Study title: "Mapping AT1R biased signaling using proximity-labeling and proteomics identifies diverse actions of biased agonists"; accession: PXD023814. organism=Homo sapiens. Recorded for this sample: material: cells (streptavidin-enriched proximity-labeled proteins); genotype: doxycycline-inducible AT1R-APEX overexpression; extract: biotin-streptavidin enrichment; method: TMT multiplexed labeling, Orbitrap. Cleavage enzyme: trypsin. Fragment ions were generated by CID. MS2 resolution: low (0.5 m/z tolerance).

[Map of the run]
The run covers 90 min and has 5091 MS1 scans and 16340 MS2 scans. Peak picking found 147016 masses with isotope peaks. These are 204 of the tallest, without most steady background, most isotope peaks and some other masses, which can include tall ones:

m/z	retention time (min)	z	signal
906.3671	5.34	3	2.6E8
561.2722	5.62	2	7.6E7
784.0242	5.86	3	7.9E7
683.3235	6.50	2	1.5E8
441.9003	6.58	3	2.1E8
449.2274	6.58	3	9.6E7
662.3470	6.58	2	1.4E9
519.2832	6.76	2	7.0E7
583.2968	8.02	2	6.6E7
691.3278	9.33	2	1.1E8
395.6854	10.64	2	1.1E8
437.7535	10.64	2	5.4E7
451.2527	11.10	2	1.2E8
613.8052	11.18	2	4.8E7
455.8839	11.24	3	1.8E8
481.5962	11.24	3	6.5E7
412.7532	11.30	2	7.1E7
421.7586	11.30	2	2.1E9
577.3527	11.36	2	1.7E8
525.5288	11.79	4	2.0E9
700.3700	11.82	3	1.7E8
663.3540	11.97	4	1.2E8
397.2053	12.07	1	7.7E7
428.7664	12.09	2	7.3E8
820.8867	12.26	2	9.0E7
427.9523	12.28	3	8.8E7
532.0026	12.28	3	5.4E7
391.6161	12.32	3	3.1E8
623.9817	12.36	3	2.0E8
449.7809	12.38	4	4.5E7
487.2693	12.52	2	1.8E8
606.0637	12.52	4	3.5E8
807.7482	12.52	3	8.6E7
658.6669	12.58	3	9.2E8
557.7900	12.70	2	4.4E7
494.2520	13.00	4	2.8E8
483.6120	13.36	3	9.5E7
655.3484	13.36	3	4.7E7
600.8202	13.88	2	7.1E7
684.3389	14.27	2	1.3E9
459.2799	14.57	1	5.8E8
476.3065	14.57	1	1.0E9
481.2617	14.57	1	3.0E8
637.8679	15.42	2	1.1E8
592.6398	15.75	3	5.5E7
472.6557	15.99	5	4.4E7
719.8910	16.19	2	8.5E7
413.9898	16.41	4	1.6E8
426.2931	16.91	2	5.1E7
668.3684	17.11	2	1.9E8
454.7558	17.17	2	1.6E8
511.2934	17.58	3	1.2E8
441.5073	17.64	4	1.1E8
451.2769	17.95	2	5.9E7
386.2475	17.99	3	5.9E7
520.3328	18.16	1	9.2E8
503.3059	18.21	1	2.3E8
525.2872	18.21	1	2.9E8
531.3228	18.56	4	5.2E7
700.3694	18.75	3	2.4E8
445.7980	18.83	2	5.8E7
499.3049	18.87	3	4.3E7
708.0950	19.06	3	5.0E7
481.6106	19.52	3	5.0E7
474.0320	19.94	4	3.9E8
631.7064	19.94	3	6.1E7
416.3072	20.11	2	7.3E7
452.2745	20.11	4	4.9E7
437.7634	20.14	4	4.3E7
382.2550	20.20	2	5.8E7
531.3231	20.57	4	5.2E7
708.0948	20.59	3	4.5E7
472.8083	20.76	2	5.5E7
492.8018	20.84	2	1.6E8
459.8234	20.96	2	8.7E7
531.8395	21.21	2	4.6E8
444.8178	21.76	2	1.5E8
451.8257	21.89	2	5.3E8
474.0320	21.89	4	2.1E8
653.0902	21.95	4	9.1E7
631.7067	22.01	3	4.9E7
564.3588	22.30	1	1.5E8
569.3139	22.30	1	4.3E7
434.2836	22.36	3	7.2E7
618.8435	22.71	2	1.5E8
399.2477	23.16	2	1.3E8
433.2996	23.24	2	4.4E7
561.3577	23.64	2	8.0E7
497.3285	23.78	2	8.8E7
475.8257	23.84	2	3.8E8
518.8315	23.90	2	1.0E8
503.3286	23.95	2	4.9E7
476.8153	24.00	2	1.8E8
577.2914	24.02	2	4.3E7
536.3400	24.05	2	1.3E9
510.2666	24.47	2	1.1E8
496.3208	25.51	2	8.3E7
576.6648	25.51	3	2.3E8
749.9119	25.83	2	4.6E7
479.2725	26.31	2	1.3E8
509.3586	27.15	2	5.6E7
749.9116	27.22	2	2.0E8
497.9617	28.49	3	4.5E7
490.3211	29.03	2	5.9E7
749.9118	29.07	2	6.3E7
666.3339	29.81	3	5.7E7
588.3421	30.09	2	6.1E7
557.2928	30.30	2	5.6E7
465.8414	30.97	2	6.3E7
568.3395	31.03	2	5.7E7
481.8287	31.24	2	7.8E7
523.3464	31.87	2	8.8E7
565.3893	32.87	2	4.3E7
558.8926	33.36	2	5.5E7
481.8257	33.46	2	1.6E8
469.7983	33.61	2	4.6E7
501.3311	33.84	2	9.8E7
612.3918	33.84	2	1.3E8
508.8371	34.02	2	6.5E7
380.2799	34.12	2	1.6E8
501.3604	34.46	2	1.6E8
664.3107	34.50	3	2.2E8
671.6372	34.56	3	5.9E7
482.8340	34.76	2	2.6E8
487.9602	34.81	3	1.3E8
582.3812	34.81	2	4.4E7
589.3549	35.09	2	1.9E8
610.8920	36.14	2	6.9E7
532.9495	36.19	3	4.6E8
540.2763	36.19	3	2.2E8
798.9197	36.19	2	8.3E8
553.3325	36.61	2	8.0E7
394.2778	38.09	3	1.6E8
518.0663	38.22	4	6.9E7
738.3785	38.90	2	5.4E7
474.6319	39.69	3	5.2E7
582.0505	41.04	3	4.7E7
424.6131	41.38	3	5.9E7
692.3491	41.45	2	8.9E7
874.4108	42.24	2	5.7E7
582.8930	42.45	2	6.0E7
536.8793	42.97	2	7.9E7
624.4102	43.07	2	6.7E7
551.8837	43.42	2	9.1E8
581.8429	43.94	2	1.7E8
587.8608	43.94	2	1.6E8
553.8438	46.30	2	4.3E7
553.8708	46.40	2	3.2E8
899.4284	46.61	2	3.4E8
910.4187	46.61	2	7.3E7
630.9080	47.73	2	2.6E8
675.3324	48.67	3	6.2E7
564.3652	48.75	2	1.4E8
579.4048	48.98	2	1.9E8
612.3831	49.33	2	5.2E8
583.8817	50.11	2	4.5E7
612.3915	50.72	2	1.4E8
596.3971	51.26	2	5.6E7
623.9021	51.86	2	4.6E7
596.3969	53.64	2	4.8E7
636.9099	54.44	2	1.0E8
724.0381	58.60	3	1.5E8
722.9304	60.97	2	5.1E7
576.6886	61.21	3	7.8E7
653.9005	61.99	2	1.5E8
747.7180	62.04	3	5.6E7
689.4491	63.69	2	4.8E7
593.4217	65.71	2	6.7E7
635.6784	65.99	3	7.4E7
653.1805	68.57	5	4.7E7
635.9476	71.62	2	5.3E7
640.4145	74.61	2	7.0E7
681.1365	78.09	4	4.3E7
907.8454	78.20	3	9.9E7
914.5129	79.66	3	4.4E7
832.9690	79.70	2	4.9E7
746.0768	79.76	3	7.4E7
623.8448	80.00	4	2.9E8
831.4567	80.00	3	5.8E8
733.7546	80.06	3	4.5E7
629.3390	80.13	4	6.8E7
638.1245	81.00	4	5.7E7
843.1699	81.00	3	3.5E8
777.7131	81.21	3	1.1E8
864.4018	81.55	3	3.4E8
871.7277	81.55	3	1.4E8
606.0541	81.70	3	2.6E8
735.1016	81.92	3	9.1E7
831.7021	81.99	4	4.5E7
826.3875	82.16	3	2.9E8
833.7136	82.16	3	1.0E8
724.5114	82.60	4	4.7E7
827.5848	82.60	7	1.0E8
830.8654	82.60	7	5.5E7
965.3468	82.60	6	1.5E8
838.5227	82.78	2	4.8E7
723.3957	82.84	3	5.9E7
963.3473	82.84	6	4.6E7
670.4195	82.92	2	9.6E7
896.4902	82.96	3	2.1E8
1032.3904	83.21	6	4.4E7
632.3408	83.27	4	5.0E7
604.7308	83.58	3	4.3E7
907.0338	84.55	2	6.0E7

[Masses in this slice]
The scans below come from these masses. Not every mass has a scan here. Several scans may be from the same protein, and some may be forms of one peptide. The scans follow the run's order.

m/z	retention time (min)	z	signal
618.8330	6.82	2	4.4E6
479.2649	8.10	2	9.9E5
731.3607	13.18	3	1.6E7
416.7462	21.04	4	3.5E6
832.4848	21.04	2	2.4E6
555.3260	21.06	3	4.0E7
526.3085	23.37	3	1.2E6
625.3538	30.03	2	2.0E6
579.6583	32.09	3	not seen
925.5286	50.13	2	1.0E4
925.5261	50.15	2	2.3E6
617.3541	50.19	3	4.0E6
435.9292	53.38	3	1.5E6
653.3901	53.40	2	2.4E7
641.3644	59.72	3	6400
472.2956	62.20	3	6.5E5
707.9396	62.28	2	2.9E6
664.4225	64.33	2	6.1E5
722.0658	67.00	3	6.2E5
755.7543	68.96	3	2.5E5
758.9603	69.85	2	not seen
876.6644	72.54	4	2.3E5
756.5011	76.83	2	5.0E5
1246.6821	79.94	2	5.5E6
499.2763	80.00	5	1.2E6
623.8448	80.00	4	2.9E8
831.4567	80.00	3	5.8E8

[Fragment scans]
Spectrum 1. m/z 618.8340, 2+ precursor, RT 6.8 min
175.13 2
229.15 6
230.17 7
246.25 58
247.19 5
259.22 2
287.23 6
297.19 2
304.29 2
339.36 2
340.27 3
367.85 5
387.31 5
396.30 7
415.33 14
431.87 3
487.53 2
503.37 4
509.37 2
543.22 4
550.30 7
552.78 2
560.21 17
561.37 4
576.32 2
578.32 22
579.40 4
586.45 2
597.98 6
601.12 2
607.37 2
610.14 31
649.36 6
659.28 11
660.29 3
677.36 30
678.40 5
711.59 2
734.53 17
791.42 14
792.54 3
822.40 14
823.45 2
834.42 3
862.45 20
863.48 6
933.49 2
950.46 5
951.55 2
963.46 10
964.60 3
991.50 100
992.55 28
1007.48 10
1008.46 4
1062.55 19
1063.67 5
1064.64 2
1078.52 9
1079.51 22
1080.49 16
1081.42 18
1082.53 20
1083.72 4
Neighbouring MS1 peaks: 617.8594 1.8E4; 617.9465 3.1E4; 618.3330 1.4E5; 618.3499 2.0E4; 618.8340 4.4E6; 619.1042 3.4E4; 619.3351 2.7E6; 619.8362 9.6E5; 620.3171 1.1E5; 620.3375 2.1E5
Identified fragments: y1 at 175.13 | y2-NH3 at 229.15 | y2 at 246.25 | a1 at 259.22 | b1 at 287.23 | a2 at 387.31 | b2 at 415.33 | y5 at 503.37 | y6-NH3 at 543.22 | a3 at 550.30 | y6 or b3-H2O at 560.21 | b3 at 578.32 | b3 M+1 at 579.40 | prec-H2O++ at 610.14 | a4 at 649.36 | y7 or b4-H2O at 659.28 | b4 at 677.36 | b4 M+1 at 678.40 | b5 at 734.53 | b6 at 791.42 | b6 M+1 at 792.54 | y8 at 822.40 | y8 M+1 at 823.45 | a7 at 834.42 | b7 at 862.45 | b7 M+1 at 863.48 | y9 at 950.46 | y9 M+1 at 951.55 | a8 at 963.46 | b8 at 991.50 | b8 M+1 at 992.55 | b9 at 1062.55 | b9 M+1 at 1063.67
Leading candidate: (+229.16)-GQYVGGAEAR (confidence 0.90)
Source protein: Streptavidin (P22629, Streptomyces avidinii), a common contaminant

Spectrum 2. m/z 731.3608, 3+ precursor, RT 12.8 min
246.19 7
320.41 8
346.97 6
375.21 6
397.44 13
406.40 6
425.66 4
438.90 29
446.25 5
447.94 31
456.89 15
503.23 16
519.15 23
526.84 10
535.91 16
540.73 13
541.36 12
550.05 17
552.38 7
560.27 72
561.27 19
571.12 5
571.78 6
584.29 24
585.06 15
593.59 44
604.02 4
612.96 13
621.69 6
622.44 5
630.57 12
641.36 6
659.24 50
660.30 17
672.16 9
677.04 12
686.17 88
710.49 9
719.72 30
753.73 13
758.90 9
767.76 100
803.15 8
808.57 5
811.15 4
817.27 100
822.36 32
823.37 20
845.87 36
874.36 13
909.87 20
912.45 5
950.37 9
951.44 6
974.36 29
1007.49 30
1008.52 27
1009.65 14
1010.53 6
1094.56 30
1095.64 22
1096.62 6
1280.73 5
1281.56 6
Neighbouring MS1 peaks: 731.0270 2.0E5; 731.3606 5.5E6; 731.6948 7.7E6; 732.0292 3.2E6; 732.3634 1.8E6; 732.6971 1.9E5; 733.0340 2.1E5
Compared with scan 1, this peptide measures about 955.41 Da heavier. Recurring here: that scan's y2, y5, y8 and y9.
Identified fragments: y2 at 246.19 | b4++ at 320.41 | y3 at 375.21 | b6++ at 406.40 | y4 at 446.25 | b7++ at 456.89 | y5 at 503.23 | b8++ at 550.05 | b3 at 552.38 | y6 at 560.27 | y6 M+1 at 561.27 | b9-H2O++ at 584.29 | b9++ or y17+++ at 593.59 | b10-H2O++ at 612.96 | b10++ at 621.69 | y7 at 659.24 | y7 M+1 at 660.30 | b11-H2O++ at 677.04 | b11++ at 686.17 | b5 at 710.49 | b12++ at 767.76 | b13++ at 817.27 | y8 at 822.36 | y8 M+1 at 823.37 | b14++ at 845.87 | b15++ at 874.36 | b16++ at 909.87 | b7 at 912.45 | y9 at 950.37 | y9 M+1 at 951.44 | b17++ at 974.36 | y10 at 1007.49 | y11 at 1094.56 | y11 M+1 at 1095.64 | y12 at 1280.73
Leading candidate: (+229.16)-NAHSATTWSGQYVGGAEAR (confidence 0.99)
Source protein: Streptavidin (P22629, Streptomyces avidinii), a common contaminant

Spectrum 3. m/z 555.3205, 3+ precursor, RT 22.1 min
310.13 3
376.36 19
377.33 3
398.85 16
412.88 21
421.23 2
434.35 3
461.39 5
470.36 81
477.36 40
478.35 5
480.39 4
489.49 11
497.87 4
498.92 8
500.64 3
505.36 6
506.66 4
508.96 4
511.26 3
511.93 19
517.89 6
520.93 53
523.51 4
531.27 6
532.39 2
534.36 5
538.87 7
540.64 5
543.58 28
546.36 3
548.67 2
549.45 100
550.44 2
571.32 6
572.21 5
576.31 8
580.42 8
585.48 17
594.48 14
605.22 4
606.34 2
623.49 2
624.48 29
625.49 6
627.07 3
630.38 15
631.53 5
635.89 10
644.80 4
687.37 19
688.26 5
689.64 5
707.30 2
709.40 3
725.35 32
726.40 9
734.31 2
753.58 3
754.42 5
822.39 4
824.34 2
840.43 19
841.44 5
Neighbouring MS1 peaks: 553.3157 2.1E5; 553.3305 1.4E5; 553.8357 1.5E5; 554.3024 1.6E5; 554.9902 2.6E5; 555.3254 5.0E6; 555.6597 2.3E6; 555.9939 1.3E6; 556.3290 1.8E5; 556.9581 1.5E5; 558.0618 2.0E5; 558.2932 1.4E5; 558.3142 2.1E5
Identified fragments: y1 at 376.36 | y1 M+1 at 377.33 | b6++ at 412.88 | b7++ at 470.36 | y2 at 477.36 | y2 M+1 at 478.35 | y6++ at 489.49 | b8-H2O++ at 511.93 | b8++ at 520.93 | b3 at 531.27 | b3 M+1 at 532.39 | prec-H2O+++ at 549.45 | b9-H2O++ at 585.48 | b9++ at 594.48 | y3 at 624.48 | y3 M+1 at 625.49 | b4 at 630.38 | b4 M+1 at 631.53 | b10-H2O++ at 635.89 | b5 at 687.37 | b5 M+1 at 688.26 | y4 at 725.35 | y4 M+1 at 726.40 | y5 at 840.43 | y5 M+1 at 841.44
Leading candidate: (+229.16)-STLVGHDTFTK(+229.16) (confidence 0.99)
Source protein: Streptavidin (P22629, Streptomyces avidinii), a common contaminant

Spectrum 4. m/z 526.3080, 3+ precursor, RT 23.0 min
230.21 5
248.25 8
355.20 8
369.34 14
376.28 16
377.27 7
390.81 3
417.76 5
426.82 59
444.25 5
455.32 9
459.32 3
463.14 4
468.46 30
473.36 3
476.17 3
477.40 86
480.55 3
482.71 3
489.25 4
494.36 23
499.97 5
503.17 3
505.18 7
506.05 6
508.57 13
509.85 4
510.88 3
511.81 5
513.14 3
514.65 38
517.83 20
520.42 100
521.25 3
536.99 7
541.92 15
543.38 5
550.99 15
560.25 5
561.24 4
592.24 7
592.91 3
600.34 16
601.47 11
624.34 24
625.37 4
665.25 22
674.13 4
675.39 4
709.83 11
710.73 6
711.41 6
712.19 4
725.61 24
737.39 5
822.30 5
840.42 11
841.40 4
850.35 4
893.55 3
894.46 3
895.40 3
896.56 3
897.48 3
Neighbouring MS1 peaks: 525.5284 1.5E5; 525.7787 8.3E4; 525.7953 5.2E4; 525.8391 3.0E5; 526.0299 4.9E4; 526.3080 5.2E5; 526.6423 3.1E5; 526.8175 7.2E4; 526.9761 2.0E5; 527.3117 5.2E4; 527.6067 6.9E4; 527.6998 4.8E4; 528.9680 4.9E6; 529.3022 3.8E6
Relative to scan 3, the neutral mass is about 87.04 Da lighter. Recurring here: scan 3's y1, y3, y4, y5 and y6++. Shifted by that mass, divided by the ion's charge: that scan's b3 to 444.25 (b2 here), b4 to 543.38 (b3 here), b5 to 600.34 (b4 here), b6++ to 369.34 (b5++ here), b7++ to 426.82 (b6++ here).
Identified fragments: b5++ at 369.34 | y1 at 376.28 | b6++ at 426.82 | b2 at 444.25 | y2-H2O at 459.32 | b7-H2O++ at 468.46 | y2 or b7++ at 477.40 | y6++ at 489.25 | y7++ at 517.83 | prec-H2O+++ at 520.42 | b8-H2O++ at 541.92 | b3 at 543.38 | b8++ at 550.99 | b4 at 600.34 | y3 at 624.34 | y3 M+1 at 625.37 | y4 at 725.61 | b5 at 737.39 | y5 at 840.42 | y5 M+1 at 841.40
Leading candidate: (+229.16)-TLVGHDTFTK(+229.16) (confidence 0.99)
Source protein: Streptavidin (P22629, Streptomyces avidinii), a common contaminant

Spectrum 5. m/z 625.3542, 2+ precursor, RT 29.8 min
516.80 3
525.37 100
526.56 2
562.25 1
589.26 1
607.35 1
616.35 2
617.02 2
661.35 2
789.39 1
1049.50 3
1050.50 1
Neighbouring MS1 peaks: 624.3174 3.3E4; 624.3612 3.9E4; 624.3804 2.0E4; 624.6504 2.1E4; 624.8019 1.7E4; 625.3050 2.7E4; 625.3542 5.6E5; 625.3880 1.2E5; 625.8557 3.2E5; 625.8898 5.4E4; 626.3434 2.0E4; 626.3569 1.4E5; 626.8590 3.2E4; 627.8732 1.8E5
Identified fragments: y3 at 562.25 | b5 at 589.26
Leading candidate: (+42.01)-ATNFLVGEK(+229.16) (confidence 0.55)
Source protein: Putative elongation factor 1-delta-like protein (EEF1DP3, Q658K8), if the peptide is right

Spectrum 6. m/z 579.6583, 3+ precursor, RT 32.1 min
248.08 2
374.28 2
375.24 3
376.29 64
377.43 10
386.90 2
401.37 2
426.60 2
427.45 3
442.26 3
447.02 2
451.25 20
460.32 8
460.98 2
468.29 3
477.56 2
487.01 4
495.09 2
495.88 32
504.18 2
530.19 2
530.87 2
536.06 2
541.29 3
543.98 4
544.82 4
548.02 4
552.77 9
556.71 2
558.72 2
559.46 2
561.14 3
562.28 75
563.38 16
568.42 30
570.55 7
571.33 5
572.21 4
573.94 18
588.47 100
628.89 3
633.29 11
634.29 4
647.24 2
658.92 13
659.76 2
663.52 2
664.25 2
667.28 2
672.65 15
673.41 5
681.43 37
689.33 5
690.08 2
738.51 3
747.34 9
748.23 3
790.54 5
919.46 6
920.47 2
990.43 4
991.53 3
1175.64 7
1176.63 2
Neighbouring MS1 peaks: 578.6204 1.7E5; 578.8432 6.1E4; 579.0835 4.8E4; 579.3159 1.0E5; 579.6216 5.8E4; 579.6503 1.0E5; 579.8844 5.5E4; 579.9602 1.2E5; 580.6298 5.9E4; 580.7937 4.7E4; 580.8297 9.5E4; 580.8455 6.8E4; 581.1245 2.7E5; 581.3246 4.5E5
Identified fragments: y1 at 376.29 | y1 M+1 at 377.43 | b7-H2O++ at 451.25 | b7++ at 460.32 | b8++ at 495.88 | b9++ at 552.77 | y2 at 562.28 | y2 M+1 at 563.38 | prec-H2O+++ at 573.94 | b10++ or b4 at 588.47 | y3 at 633.29 | y3 M+1 at 634.29 | b11-H2O++ at 672.65 | b11++ at 681.43 | b5 at 689.33 | y4 at 747.34 | y4 M+1 at 748.23 | b6 at 790.54 | b7 at 919.46 | b7 M+1 at 920.47 | b8 at 990.43 | b8 M+1 at 991.53 | b10 at 1175.64 | b10 M+1 at 1176.63
Leading candidate: (+229.16)-LTSGTTEANAWK(+229.16) (confidence 0.99)
Source protein: Streptavidin (P22629, Streptomyces avidinii), a common contaminant

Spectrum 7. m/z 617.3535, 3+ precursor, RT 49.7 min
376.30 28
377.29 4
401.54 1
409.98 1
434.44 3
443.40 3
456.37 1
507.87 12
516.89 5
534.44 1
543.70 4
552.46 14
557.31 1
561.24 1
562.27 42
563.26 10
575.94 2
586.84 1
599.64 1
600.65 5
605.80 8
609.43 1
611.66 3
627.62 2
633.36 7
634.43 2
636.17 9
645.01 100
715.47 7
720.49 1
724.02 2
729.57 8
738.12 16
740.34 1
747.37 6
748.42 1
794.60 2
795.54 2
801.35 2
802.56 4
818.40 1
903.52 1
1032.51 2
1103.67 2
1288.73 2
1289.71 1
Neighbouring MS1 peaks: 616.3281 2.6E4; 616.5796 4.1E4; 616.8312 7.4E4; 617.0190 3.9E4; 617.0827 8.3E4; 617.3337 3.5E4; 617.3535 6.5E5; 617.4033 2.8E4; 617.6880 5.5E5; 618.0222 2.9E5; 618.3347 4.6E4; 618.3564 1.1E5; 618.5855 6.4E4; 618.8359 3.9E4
Against scan 6, the neutral mass is about 113.09 Da heavier. Recurring here: that scan's y1, y2, y3 and y4. Shifted by that mass, divided by the ion's charge: scan 6's b5 to 802.56 (b6 here), b6 to 903.52 (b7 here), b7 to 1032.51 (b8 here), b7++ to 516.89 (b8++ here), b8++ to 552.46 (b9++ here).
Identified fragments: y1 at 376.30 | y1 M+1 at 377.29 | b7-H2O++ at 443.40 | b8-H2O++ at 507.87 | b8++ at 516.89 | b9++ at 552.46 | y2 at 562.27 | y2 M+1 at 563.26 | prec-H2O+++ at 611.66 | y3 at 633.36 | y3 M+1 at 634.43 | b11++ at 645.01 | b12++ at 738.12 | y4 at 747.37 | y4 M+1 at 748.42 | b6 at 802.56 | b7 at 903.52 | b8 at 1032.51 | b11 at 1288.73 | b11 M+1 at 1289.71
Leading candidate: (+229.16)-LLTSGTTEANAWK(+229.16) (confidence 0.99)
Source protein: Streptavidin (P22629, Streptomyces avidinii), a common contaminant

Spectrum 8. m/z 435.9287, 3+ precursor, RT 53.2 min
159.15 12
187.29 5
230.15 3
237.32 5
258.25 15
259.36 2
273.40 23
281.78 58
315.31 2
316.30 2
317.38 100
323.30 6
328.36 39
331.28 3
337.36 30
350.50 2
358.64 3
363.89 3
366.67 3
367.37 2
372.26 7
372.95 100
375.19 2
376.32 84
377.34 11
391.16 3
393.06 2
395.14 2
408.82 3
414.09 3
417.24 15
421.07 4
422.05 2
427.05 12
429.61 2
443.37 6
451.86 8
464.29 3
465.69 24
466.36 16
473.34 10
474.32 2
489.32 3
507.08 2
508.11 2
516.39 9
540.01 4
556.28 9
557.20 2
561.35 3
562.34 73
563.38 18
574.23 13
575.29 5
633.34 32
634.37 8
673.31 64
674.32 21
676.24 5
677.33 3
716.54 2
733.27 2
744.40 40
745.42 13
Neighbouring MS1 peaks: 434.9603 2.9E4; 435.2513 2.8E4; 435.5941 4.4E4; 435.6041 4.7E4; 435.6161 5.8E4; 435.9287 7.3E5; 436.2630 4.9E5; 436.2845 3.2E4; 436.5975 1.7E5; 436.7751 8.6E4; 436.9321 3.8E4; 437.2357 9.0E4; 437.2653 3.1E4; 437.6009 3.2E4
Identified fragments: immonium W at 159.15 | y2++ at 281.78 | y3++ at 317.38 | b4-H2O++ at 328.36 | b4++ at 337.36 | y4++ at 366.67 | b5++ at 372.95 | y1 at 376.32 | y1 M+1 at 377.34 | y5++ at 417.24 | b6++ at 465.69 | b2 at 473.34 | b2 M+1 at 474.32 | b3-H2O at 556.28 | b3-H2O M+1 at 557.20 | y2 at 562.34 | y2 M+1 at 563.38 | b3 at 574.23 | b3 M+1 at 575.29 | y3 at 633.34 | y3 M+1 at 634.37 | b4 at 673.31 | b4 M+1 at 674.32 | b5 at 744.40 | b5 M+1 at 745.42
Leading candidate: (+229.16)-GWTVAWK(+229.16) (confidence 0.99)
Source protein: Streptavidin (P22629, Streptomyces avidinii), a common contaminant

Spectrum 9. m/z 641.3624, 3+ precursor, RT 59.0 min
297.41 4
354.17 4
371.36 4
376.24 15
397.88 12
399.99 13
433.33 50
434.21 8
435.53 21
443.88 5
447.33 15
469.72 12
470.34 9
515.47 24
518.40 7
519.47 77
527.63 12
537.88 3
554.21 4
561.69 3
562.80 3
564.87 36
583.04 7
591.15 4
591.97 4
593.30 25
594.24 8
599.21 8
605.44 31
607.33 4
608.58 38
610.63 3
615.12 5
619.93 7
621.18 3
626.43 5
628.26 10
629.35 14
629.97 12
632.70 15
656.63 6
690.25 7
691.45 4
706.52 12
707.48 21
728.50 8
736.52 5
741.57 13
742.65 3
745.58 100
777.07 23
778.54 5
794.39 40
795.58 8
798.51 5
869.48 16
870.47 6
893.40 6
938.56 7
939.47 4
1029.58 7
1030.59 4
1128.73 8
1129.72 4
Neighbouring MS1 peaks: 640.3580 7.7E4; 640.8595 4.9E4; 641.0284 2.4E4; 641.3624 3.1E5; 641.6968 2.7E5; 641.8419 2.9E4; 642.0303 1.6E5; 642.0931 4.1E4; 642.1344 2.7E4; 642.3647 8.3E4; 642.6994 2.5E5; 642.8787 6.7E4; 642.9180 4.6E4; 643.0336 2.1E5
Identified fragments: y1 at 376.24 | y5++ at 397.88 | b6++ at 399.99 | y2 at 433.33 | y2 M+1 at 434.21 | b7++ at 435.53 | y6++ at 447.33 | b8++ or b3 at 515.47 | y7++ at 527.63 | b9++ at 564.87 | y3 at 593.30 | y3 M+1 at 594.24 | b10++ at 608.58 | b4 at 628.26 | y4 at 707.48 | b5 at 741.57 | b5 M+1 at 742.65 | b12++ at 745.58 | y5 at 794.39 | y5 M+1 at 795.58 | b6 at 798.51 | b7 at 869.48 | b7 M+1 at 870.47 | y6 at 893.40 | b8 at 1029.58 | b8 M+1 at 1030.59 | b9 at 1128.73 | b9 M+1 at 1129.72
Leading candidate: (+229.16)-ALTLLGAC(+57.02)VSNC(+57.02)GK(+229.16) (confidence 0.90)
Source protein: Signal transducing adapter molecule 1 (STAM, Q92783)

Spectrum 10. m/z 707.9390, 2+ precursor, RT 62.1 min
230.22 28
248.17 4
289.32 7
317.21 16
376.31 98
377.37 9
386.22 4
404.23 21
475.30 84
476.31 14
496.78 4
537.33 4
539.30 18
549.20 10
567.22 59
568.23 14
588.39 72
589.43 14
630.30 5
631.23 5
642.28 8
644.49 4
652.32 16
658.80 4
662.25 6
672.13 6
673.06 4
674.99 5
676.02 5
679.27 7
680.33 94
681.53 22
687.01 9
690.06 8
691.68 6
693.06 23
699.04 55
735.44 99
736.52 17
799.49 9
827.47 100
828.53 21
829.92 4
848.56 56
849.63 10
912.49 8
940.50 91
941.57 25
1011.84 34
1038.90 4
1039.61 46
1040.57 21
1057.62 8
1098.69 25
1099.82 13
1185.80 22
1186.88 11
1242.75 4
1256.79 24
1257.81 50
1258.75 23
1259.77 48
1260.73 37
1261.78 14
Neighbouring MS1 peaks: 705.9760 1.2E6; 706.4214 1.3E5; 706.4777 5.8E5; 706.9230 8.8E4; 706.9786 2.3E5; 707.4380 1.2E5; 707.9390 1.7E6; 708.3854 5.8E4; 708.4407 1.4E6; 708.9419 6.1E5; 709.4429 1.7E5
Identified fragments: a1 at 289.32 | b1 at 317.21 | y1 or a2 at 376.31 | b2-H2O at 386.22 | b2 at 404.23 | y2 at 475.30 | y2 M+1 at 476.31 | a3 at 539.30 | b3-H2O at 549.20 | b3 at 567.22 | b3 M+1 at 568.23 | y3 at 588.39 | y3 M+1 at 589.43 | a4 at 652.32 | b4-H2O at 662.25 | b4 at 680.33 | b4 M+1 at 681.53 | prec-H2O++ at 699.04 | y4 at 735.44 | y4 M+1 at 736.52 | b5 at 827.47 | b5 M+1 at 828.53 | y5 at 848.56 | y5 M+1 at 849.63 | a6 at 912.49 | b6 at 940.50 | b6 M+1 at 941.57 | b7 at 1039.61 | b7 M+1 at 1040.57 | y7 at 1098.69 | y7 M+1 at 1099.82
Leading candidate: (+229.16)-SSYLFIVK(+229.16) (confidence 0.99)
Source protein: Sodium-coupled neutral amino acid symporter 2 (SLC38A2, Q96QD8)

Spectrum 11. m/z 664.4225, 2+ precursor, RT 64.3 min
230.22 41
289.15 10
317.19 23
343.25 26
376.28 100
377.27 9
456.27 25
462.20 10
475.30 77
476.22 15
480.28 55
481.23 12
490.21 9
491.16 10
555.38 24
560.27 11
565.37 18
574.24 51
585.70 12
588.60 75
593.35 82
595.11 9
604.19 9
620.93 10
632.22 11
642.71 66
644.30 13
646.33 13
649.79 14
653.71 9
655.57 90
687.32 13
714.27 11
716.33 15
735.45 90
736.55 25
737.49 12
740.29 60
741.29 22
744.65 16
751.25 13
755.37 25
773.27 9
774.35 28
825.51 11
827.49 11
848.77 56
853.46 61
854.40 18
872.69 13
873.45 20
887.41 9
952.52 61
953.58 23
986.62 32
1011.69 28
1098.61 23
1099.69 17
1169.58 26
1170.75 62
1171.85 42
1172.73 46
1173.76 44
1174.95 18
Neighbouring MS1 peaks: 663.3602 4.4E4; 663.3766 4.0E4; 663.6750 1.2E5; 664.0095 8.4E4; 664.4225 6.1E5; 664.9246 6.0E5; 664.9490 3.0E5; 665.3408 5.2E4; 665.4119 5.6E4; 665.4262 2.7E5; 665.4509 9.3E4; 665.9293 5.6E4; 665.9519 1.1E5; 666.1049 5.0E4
Against scan 10, this peptide measures about 87.03 Da lighter. Shared peaks include scan 10's b1, y2, y3, y4 and y5. Moved by the same mass: that scan's b3 to 480.28 (b2 here), b4 to 593.35 (b3 here), b5 to 740.29 (b4 here), b6 to 853.46 (b5 here), b7 to 952.52 (b6 here).
Identified fragments: a1 at 289.15 | b1 at 317.19 | y1 at 376.28 | y1 M+1 at 377.27 | b2-H2O at 462.20 | y2 at 475.30 | y2 M+1 at 476.22 | b2 at 480.28 | b2 M+1 at 481.23 | a3 at 565.37 | y3 at 588.60 | b3 at 593.35 | prec-H2O++ at 655.57 | y4 at 735.45 | y4 M+1 at 736.55 | b4 at 740.29 | b4 M+1 at 741.29 | a5 at 825.51 | y5 at 848.77 | b5 at 853.46 | b5 M+1 at 854.40 | b6 at 952.52 | b6 M+1 at 953.58 | y6 at 1011.69
Leading candidate: (+229.16)-SYLFIVK(+229.16) (confidence 0.99)
Source protein: Sodium-coupled neutral amino acid symporter 2 (SLC38A2, Q96QD8) (or a close relative)

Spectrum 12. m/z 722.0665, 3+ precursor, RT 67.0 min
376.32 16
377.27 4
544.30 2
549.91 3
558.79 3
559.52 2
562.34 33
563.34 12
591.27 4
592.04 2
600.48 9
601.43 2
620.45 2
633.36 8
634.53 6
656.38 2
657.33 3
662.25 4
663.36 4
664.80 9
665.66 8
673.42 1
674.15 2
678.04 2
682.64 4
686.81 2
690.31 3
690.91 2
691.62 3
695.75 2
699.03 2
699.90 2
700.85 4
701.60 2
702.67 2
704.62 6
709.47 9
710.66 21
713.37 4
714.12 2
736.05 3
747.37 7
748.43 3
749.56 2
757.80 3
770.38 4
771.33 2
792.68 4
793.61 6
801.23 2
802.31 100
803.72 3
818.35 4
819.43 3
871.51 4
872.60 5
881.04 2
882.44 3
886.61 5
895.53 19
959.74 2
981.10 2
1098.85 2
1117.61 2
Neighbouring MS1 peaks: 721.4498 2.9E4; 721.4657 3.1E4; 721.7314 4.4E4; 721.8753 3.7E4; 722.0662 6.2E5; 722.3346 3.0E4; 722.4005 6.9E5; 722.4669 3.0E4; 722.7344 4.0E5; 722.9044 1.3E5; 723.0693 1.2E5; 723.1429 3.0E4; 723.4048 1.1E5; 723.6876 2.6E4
Against scan 7, this peptide measures about 314.14 Da heavier. Recurring here: that scan's y1, y2, y3 and y4. Moved by the same mass, divided by the ion's charge: scan 7's b9++ to 709.47 (b11++ here), b11++ to 802.31 (b13++ here).
Identified fragments: y1 at 376.32 | y1 M+1 at 377.27 | b8++ at 558.79 | y2 at 562.34 | y2 M+1 at 563.34 | b9-H2O++ at 600.48 | y3 at 633.36 | b3 at 657.33 | b10-H2O++ at 664.80 | b11++ at 709.47 | y4 at 747.37 | y4 M+1 at 748.43 | b4 at 770.38 | b4 M+1 at 771.33 | b13++ at 802.31 | y5 at 818.35 | y5 M+1 at 819.43 | b5 at 871.51
Leading candidate: (+229.16)-QWLLTSGTTEANAWK(+229.16) (confidence 0.99)
Source protein: Streptavidin (P22629, Streptomyces avidinii), a common contaminant

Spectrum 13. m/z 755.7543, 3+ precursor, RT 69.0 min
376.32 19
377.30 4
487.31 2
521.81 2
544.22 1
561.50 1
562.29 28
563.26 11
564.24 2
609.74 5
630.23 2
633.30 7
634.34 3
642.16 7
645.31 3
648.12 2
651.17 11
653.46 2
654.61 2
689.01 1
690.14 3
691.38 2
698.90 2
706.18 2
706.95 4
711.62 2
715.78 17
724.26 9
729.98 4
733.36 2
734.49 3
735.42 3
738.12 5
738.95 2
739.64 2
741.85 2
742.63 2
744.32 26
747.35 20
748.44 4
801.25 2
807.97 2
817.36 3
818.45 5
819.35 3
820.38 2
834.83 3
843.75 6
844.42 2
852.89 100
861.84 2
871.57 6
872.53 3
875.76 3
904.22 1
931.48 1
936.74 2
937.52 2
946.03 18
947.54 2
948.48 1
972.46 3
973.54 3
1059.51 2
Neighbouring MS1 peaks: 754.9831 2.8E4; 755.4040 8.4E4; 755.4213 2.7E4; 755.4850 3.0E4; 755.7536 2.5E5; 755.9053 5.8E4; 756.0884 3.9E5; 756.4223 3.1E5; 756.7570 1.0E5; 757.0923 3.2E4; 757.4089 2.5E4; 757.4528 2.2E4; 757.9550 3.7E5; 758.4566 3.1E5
Relative to scan 12, this peptide measures about 101.06 Da heavier. Shared peaks include scan 12's y1, y2, y3, y4 and y5. Moved by the same mass, divided by the ion's charge: that scan's b4 to 871.57 (b5 here), b5 to 972.46 (b6 here), b13++ to 852.89 (b14++ here).
Identified fragments: y1 at 376.32 | y1 M+1 at 377.30 | y2 at 562.29 | y2 M+1 at 563.26 | y3 at 633.30 | y3 M+1 at 634.34 | b3 at 645.31 | b10-H2O++ or b10-NH3++ at 651.17 | b11-H2O++ or b11-NH3++ at 715.78 | b11++ at 724.26 | y4 at 747.35 | y4 M+1 at 748.44 | y5 at 818.45 | y5 M+1 at 819.35 | b14++ at 852.89 | b5 at 871.57 | b5 M+1 at 872.53 | y6 at 947.54 | y6 M+1 at 948.48 | b6 at 972.46
Leading candidate: (+229.16)-TQWLLTSGTTEANAWK(+229.16) (confidence 0.90)
Source protein: Streptavidin (P22629, Streptomyces avidinii), a common contaminant

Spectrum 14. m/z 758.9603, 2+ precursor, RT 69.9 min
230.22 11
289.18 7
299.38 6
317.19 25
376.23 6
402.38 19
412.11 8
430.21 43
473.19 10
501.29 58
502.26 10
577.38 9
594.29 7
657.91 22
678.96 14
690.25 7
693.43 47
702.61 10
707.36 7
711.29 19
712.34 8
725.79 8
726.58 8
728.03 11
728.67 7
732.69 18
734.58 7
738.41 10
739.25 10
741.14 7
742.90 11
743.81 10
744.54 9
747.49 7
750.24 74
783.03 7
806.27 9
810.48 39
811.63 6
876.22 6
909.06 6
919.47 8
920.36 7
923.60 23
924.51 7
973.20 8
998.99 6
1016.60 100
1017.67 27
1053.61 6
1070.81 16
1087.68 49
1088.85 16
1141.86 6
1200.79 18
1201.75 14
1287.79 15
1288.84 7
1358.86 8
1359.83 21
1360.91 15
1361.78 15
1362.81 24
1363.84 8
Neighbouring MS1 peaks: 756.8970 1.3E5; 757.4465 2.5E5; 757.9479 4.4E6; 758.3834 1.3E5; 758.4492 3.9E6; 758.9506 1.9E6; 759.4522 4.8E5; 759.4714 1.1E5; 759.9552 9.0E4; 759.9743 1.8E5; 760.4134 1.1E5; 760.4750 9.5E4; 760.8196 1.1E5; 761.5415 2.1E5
Identified fragments: b1 at 317.19 | y3 at 376.23 | a2 at 402.38 | b2 at 430.21 | a3 at 473.19 | b3 at 501.29 | b3 M+1 at 502.26 | y5 at 594.29 | y6-NH3 at 690.25 | b5-H2O at 693.43 | y6 at 707.36 | prec-H2O++ at 750.24 | b6 at 810.48 | b6 M+1 at 811.63 | y8 at 919.47 | b7 at 923.60 | b7 M+1 at 924.51 | y9 at 1016.60 | y9 M+1 at 1017.67 | b8-NH3 at 1053.61 | b8 at 1070.81 | y10 at 1087.68 | y10 M+1 at 1088.85 | b9 at 1141.86 | y11 at 1200.79 | y11 M+1 at 1201.75
Leading candidate: (+229.16)-SIAPIVIFASNR (confidence 0.99)
Source protein: RuvB-like 1 (RUVBL1, Q9Y265)

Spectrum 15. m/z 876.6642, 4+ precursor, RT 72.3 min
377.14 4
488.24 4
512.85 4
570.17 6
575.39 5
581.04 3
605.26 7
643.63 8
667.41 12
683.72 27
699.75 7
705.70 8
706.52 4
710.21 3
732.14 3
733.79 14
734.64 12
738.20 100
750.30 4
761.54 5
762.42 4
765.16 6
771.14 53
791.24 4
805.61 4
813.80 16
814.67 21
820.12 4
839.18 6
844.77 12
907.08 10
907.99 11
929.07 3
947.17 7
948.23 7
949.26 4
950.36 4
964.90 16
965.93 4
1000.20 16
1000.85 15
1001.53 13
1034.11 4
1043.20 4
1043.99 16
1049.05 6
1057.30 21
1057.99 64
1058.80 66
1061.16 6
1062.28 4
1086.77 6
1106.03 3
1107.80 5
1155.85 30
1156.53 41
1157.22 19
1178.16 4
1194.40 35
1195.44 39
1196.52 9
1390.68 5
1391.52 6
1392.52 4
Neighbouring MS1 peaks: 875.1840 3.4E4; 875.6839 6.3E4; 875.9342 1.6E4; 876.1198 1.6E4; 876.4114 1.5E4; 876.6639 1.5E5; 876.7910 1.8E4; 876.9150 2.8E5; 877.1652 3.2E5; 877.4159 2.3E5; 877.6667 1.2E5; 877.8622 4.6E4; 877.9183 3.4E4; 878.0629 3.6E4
Identified fragments: y4 at 377.14 | b5++ at 512.85 | b8++ at 683.72 | y7 at 710.21 | b9++ at 733.79 | b10++ at 813.80 | y8 at 839.18 | b11++ at 907.08 | b12++ at 964.90 | b13++ at 1000.20 | b14++ at 1057.99 | b15++ at 1106.03 | b16++ at 1155.85 | y11 at 1194.40 | y13 at 1390.68
Leading candidate: (+229.16)-NK(+229.16)PPEIDITC(+57.02)WDADPVPEEEEGFEGGD (confidence 0.99)
Source protein: Drebrin (DBN1, Q16643)

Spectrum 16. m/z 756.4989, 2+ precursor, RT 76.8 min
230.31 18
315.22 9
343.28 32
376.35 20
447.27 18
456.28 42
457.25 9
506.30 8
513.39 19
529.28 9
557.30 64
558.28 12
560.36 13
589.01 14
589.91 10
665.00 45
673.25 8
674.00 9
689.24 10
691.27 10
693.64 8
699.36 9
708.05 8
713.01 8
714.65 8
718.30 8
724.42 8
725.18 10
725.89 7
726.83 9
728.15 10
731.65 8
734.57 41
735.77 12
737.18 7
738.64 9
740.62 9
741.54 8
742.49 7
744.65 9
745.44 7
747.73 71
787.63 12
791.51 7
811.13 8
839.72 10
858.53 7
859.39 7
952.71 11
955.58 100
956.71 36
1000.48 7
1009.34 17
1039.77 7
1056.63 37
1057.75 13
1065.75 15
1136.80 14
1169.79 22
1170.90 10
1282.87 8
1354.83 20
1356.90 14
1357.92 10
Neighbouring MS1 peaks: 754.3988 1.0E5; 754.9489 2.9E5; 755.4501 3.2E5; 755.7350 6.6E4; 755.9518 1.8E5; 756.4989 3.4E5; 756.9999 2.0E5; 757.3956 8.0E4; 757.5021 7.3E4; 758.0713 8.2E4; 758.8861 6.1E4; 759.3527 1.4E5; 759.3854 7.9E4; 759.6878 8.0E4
Identified fragments: a1 at 315.22 | b1 at 343.28 | y1 at 376.35 | y2 at 447.27 | b2 at 456.28 | b2 M+1 at 457.25 | a3 or y8++ at 529.28 | b3 at 557.30 | b3 M+1 at 558.28 | y3 at 560.36 | y4 at 673.25 | prec-H2O++ at 747.73 | y5 at 787.63 | b6 at 839.72 | y6 at 858.53 | b7 at 952.71 | y7 at 955.58 | y7 M+1 at 956.71 | y8-NH3 at 1039.77 | y8 at 1056.63 | y8 M+1 at 1057.75 | b8 at 1065.75 | b9 at 1136.80 | y9 at 1169.79 | y9 M+1 at 1170.90
Leading candidate: (+229.16)-LLTPANLLAK(+229.16) (confidence 0.99)
Source protein: RuvB-like 1 (RUVBL1, Q9Y265)

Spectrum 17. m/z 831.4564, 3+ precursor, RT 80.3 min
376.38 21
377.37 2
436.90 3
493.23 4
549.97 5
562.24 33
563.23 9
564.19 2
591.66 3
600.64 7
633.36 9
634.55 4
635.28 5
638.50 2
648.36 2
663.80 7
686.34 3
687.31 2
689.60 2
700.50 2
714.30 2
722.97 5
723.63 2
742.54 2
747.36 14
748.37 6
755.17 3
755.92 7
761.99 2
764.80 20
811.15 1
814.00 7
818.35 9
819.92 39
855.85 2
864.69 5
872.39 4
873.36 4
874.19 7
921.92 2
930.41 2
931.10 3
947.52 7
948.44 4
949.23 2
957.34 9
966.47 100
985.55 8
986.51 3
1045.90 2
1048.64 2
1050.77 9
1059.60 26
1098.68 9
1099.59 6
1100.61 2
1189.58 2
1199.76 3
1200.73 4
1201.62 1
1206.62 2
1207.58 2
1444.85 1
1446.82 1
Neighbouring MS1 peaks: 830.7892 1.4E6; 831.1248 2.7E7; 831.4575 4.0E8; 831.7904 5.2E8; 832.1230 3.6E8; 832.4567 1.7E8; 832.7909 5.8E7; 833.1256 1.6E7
Relative to scan 13, the neutral mass is about 227.11 Da heavier. Shared peaks include scan 13's y1, y2, y3, y4, y5 and y6. Shifted by that mass, divided by the ion's charge: that scan's b3 to 872.39 (b5 here), b5 to 1098.68 (b7 here), b6 to 1199.76 (b8 here), b14++ to 966.47 (b16++ here).
Identified fragments: y1 at 376.38 | y1 M+1 at 377.37 | y2 at 562.24 | y2 M+1 at 563.23 | y3 at 633.36 | y3 M+1 at 634.55 | b4 at 686.34 | b4 M+1 at 687.31 | b11++ at 722.97 | y4 at 747.36 | y4 M+1 at 748.37 | b12-H2O++ or b12-NH3++ at 764.80 | y5 at 818.35 | b5 at 872.39 | b14++ at 873.36 | y6 at 947.52 | y6 M+1 at 948.44 | b16++ at 966.47 | b6 at 985.55 | b6 M+1 at 986.51 | b7 at 1098.68 | b7 M+1 at 1099.59 | b8 at 1199.76 | y9 at 1206.62 | b11 at 1444.85
Leading candidate: (+229.16)-INTQWLLTSGTTEANAWK(+229.16) (confidence 0.99)
Source protein: Streptavidin (P22629, Streptomyces avidinii), a common contaminant

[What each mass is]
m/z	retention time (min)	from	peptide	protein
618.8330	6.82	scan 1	(+229.16)-GQYVGGAEAR	Streptavidin (P22629) of Streptomyces avidinii, a contaminant
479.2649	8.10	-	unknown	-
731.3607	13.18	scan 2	(+229.16)-NAHSATTWSGQYVGGAEAR	Streptavidin (P22629) of Streptomyces avidinii, a contaminant
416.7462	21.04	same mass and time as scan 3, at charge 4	(+229.16)-STLVGHDTFTK(+229.16)	Streptavidin (P22629) of Streptomyces avidinii, a contaminant
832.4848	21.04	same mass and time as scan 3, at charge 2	(+229.16)-STLVGHDTFTK(+229.16)	Streptavidin (P22629) of Streptomyces avidinii, a contaminant
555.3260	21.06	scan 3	(+229.16)-STLVGHDTFTK(+229.16)	Streptavidin (P22629) of Streptomyces avidinii, a contaminant
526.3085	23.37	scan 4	(+229.16)-TLVGHDTFTK(+229.16)	Streptavidin (P22629) of Streptomyces avidinii, a contaminant
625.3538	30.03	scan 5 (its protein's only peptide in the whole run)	(+42.01)-ATNFLVGEK(+229.16) (uncertain)	EEF1DP3, if the peptide is right (rests on one peptide)
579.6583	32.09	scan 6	(+229.16)-LTSGTTEANAWK(+229.16)	Streptavidin (P22629) of Streptomyces avidinii, a contaminant
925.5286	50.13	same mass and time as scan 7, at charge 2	(+229.16)-LLTSGTTEANAWK(+229.16)	Streptavidin (P22629) of Streptomyces avidinii, a contaminant
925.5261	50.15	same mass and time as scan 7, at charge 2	(+229.16)-LLTSGTTEANAWK(+229.16)	Streptavidin (P22629) of Streptomyces avidinii, a contaminant
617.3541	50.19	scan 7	(+229.16)-LLTSGTTEANAWK(+229.16)	Streptavidin (P22629) of Streptomyces avidinii, a contaminant
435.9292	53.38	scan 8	(+229.16)-GWTVAWK(+229.16)	Streptavidin (P22629) of Streptomyces avidinii, a contaminant
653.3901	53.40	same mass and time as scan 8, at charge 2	(+229.16)-GWTVAWK(+229.16)	Streptavidin (P22629) of Streptomyces avidinii, a contaminant
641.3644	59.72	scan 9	(+229.16)-ALTLLGAC(+57.02)VSNC(+57.02)GK(+229.16)	STAM
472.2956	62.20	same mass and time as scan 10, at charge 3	(+229.16)-SSYLFIVK(+229.16)	SLC38A2
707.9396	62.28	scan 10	(+229.16)-SSYLFIVK(+229.16)	SLC38A2
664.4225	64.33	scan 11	(+229.16)-SYLFIVK(+229.16)	SLC38A2 (or a close relative)
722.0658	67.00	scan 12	(+229.16)-QWLLTSGTTEANAWK(+229.16)	Streptavidin (P22629) of Streptomyces avidinii, a contaminant
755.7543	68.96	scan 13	(+229.16)-TQWLLTSGTTEANAWK(+229.16)	Streptavidin (P22629) of Streptomyces avidinii, a contaminant
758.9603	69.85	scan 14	(+229.16)-SIAPIVIFASNR	RUVBL1
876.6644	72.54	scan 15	(+229.16)-NK(+229.16)PPEIDITC(+57.02)WDADPVPEEEEGFEGGD	DBN1
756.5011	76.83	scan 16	(+229.16)-LLTPANLLAK(+229.16)	RUVBL1
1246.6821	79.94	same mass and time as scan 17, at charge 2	(+229.16)-INTQWLLTSGTTEANAWK(+229.16)	Streptavidin (P22629) of Streptomyces avidinii, a contaminant
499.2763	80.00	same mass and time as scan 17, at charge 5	(+229.16)-INTQWLLTSGTTEANAWK(+229.16)	Streptavidin (P22629) of Streptomyces avidinii, a contaminant
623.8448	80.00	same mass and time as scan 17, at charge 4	(+229.16)-INTQWLLTSGTTEANAWK(+229.16)	Streptavidin (P22629) of Streptomyces avidinii, a contaminant
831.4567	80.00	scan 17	(+229.16)-INTQWLLTSGTTEANAWK(+229.16)	Streptavidin (P22629) of Streptomyces avidinii, a contaminant

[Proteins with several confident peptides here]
- Scans 1, 2, 3, 4, 6, 7, 8, 12, 13 and 17: 10 peptides of Streptavidin (P22629, Streptomyces avidinii), a common contaminant. These scans cover residues 98-104 and 109-156 of its 183 residues.
- Scans 10 and 11: 2 peptides of Sodium-coupled neutral amino acid symporter 2 (SLC38A2, Q96QD8). These scans cover residues 163-170 of its 506 residues. 1 of the peptides could also come from a close relative.
- Scans 14 and 16: 2 peptides of RuvB-like 1 (RUVBL1, Q9Y265). These scans cover residues 322-333 and 409-418 of its 456 residues.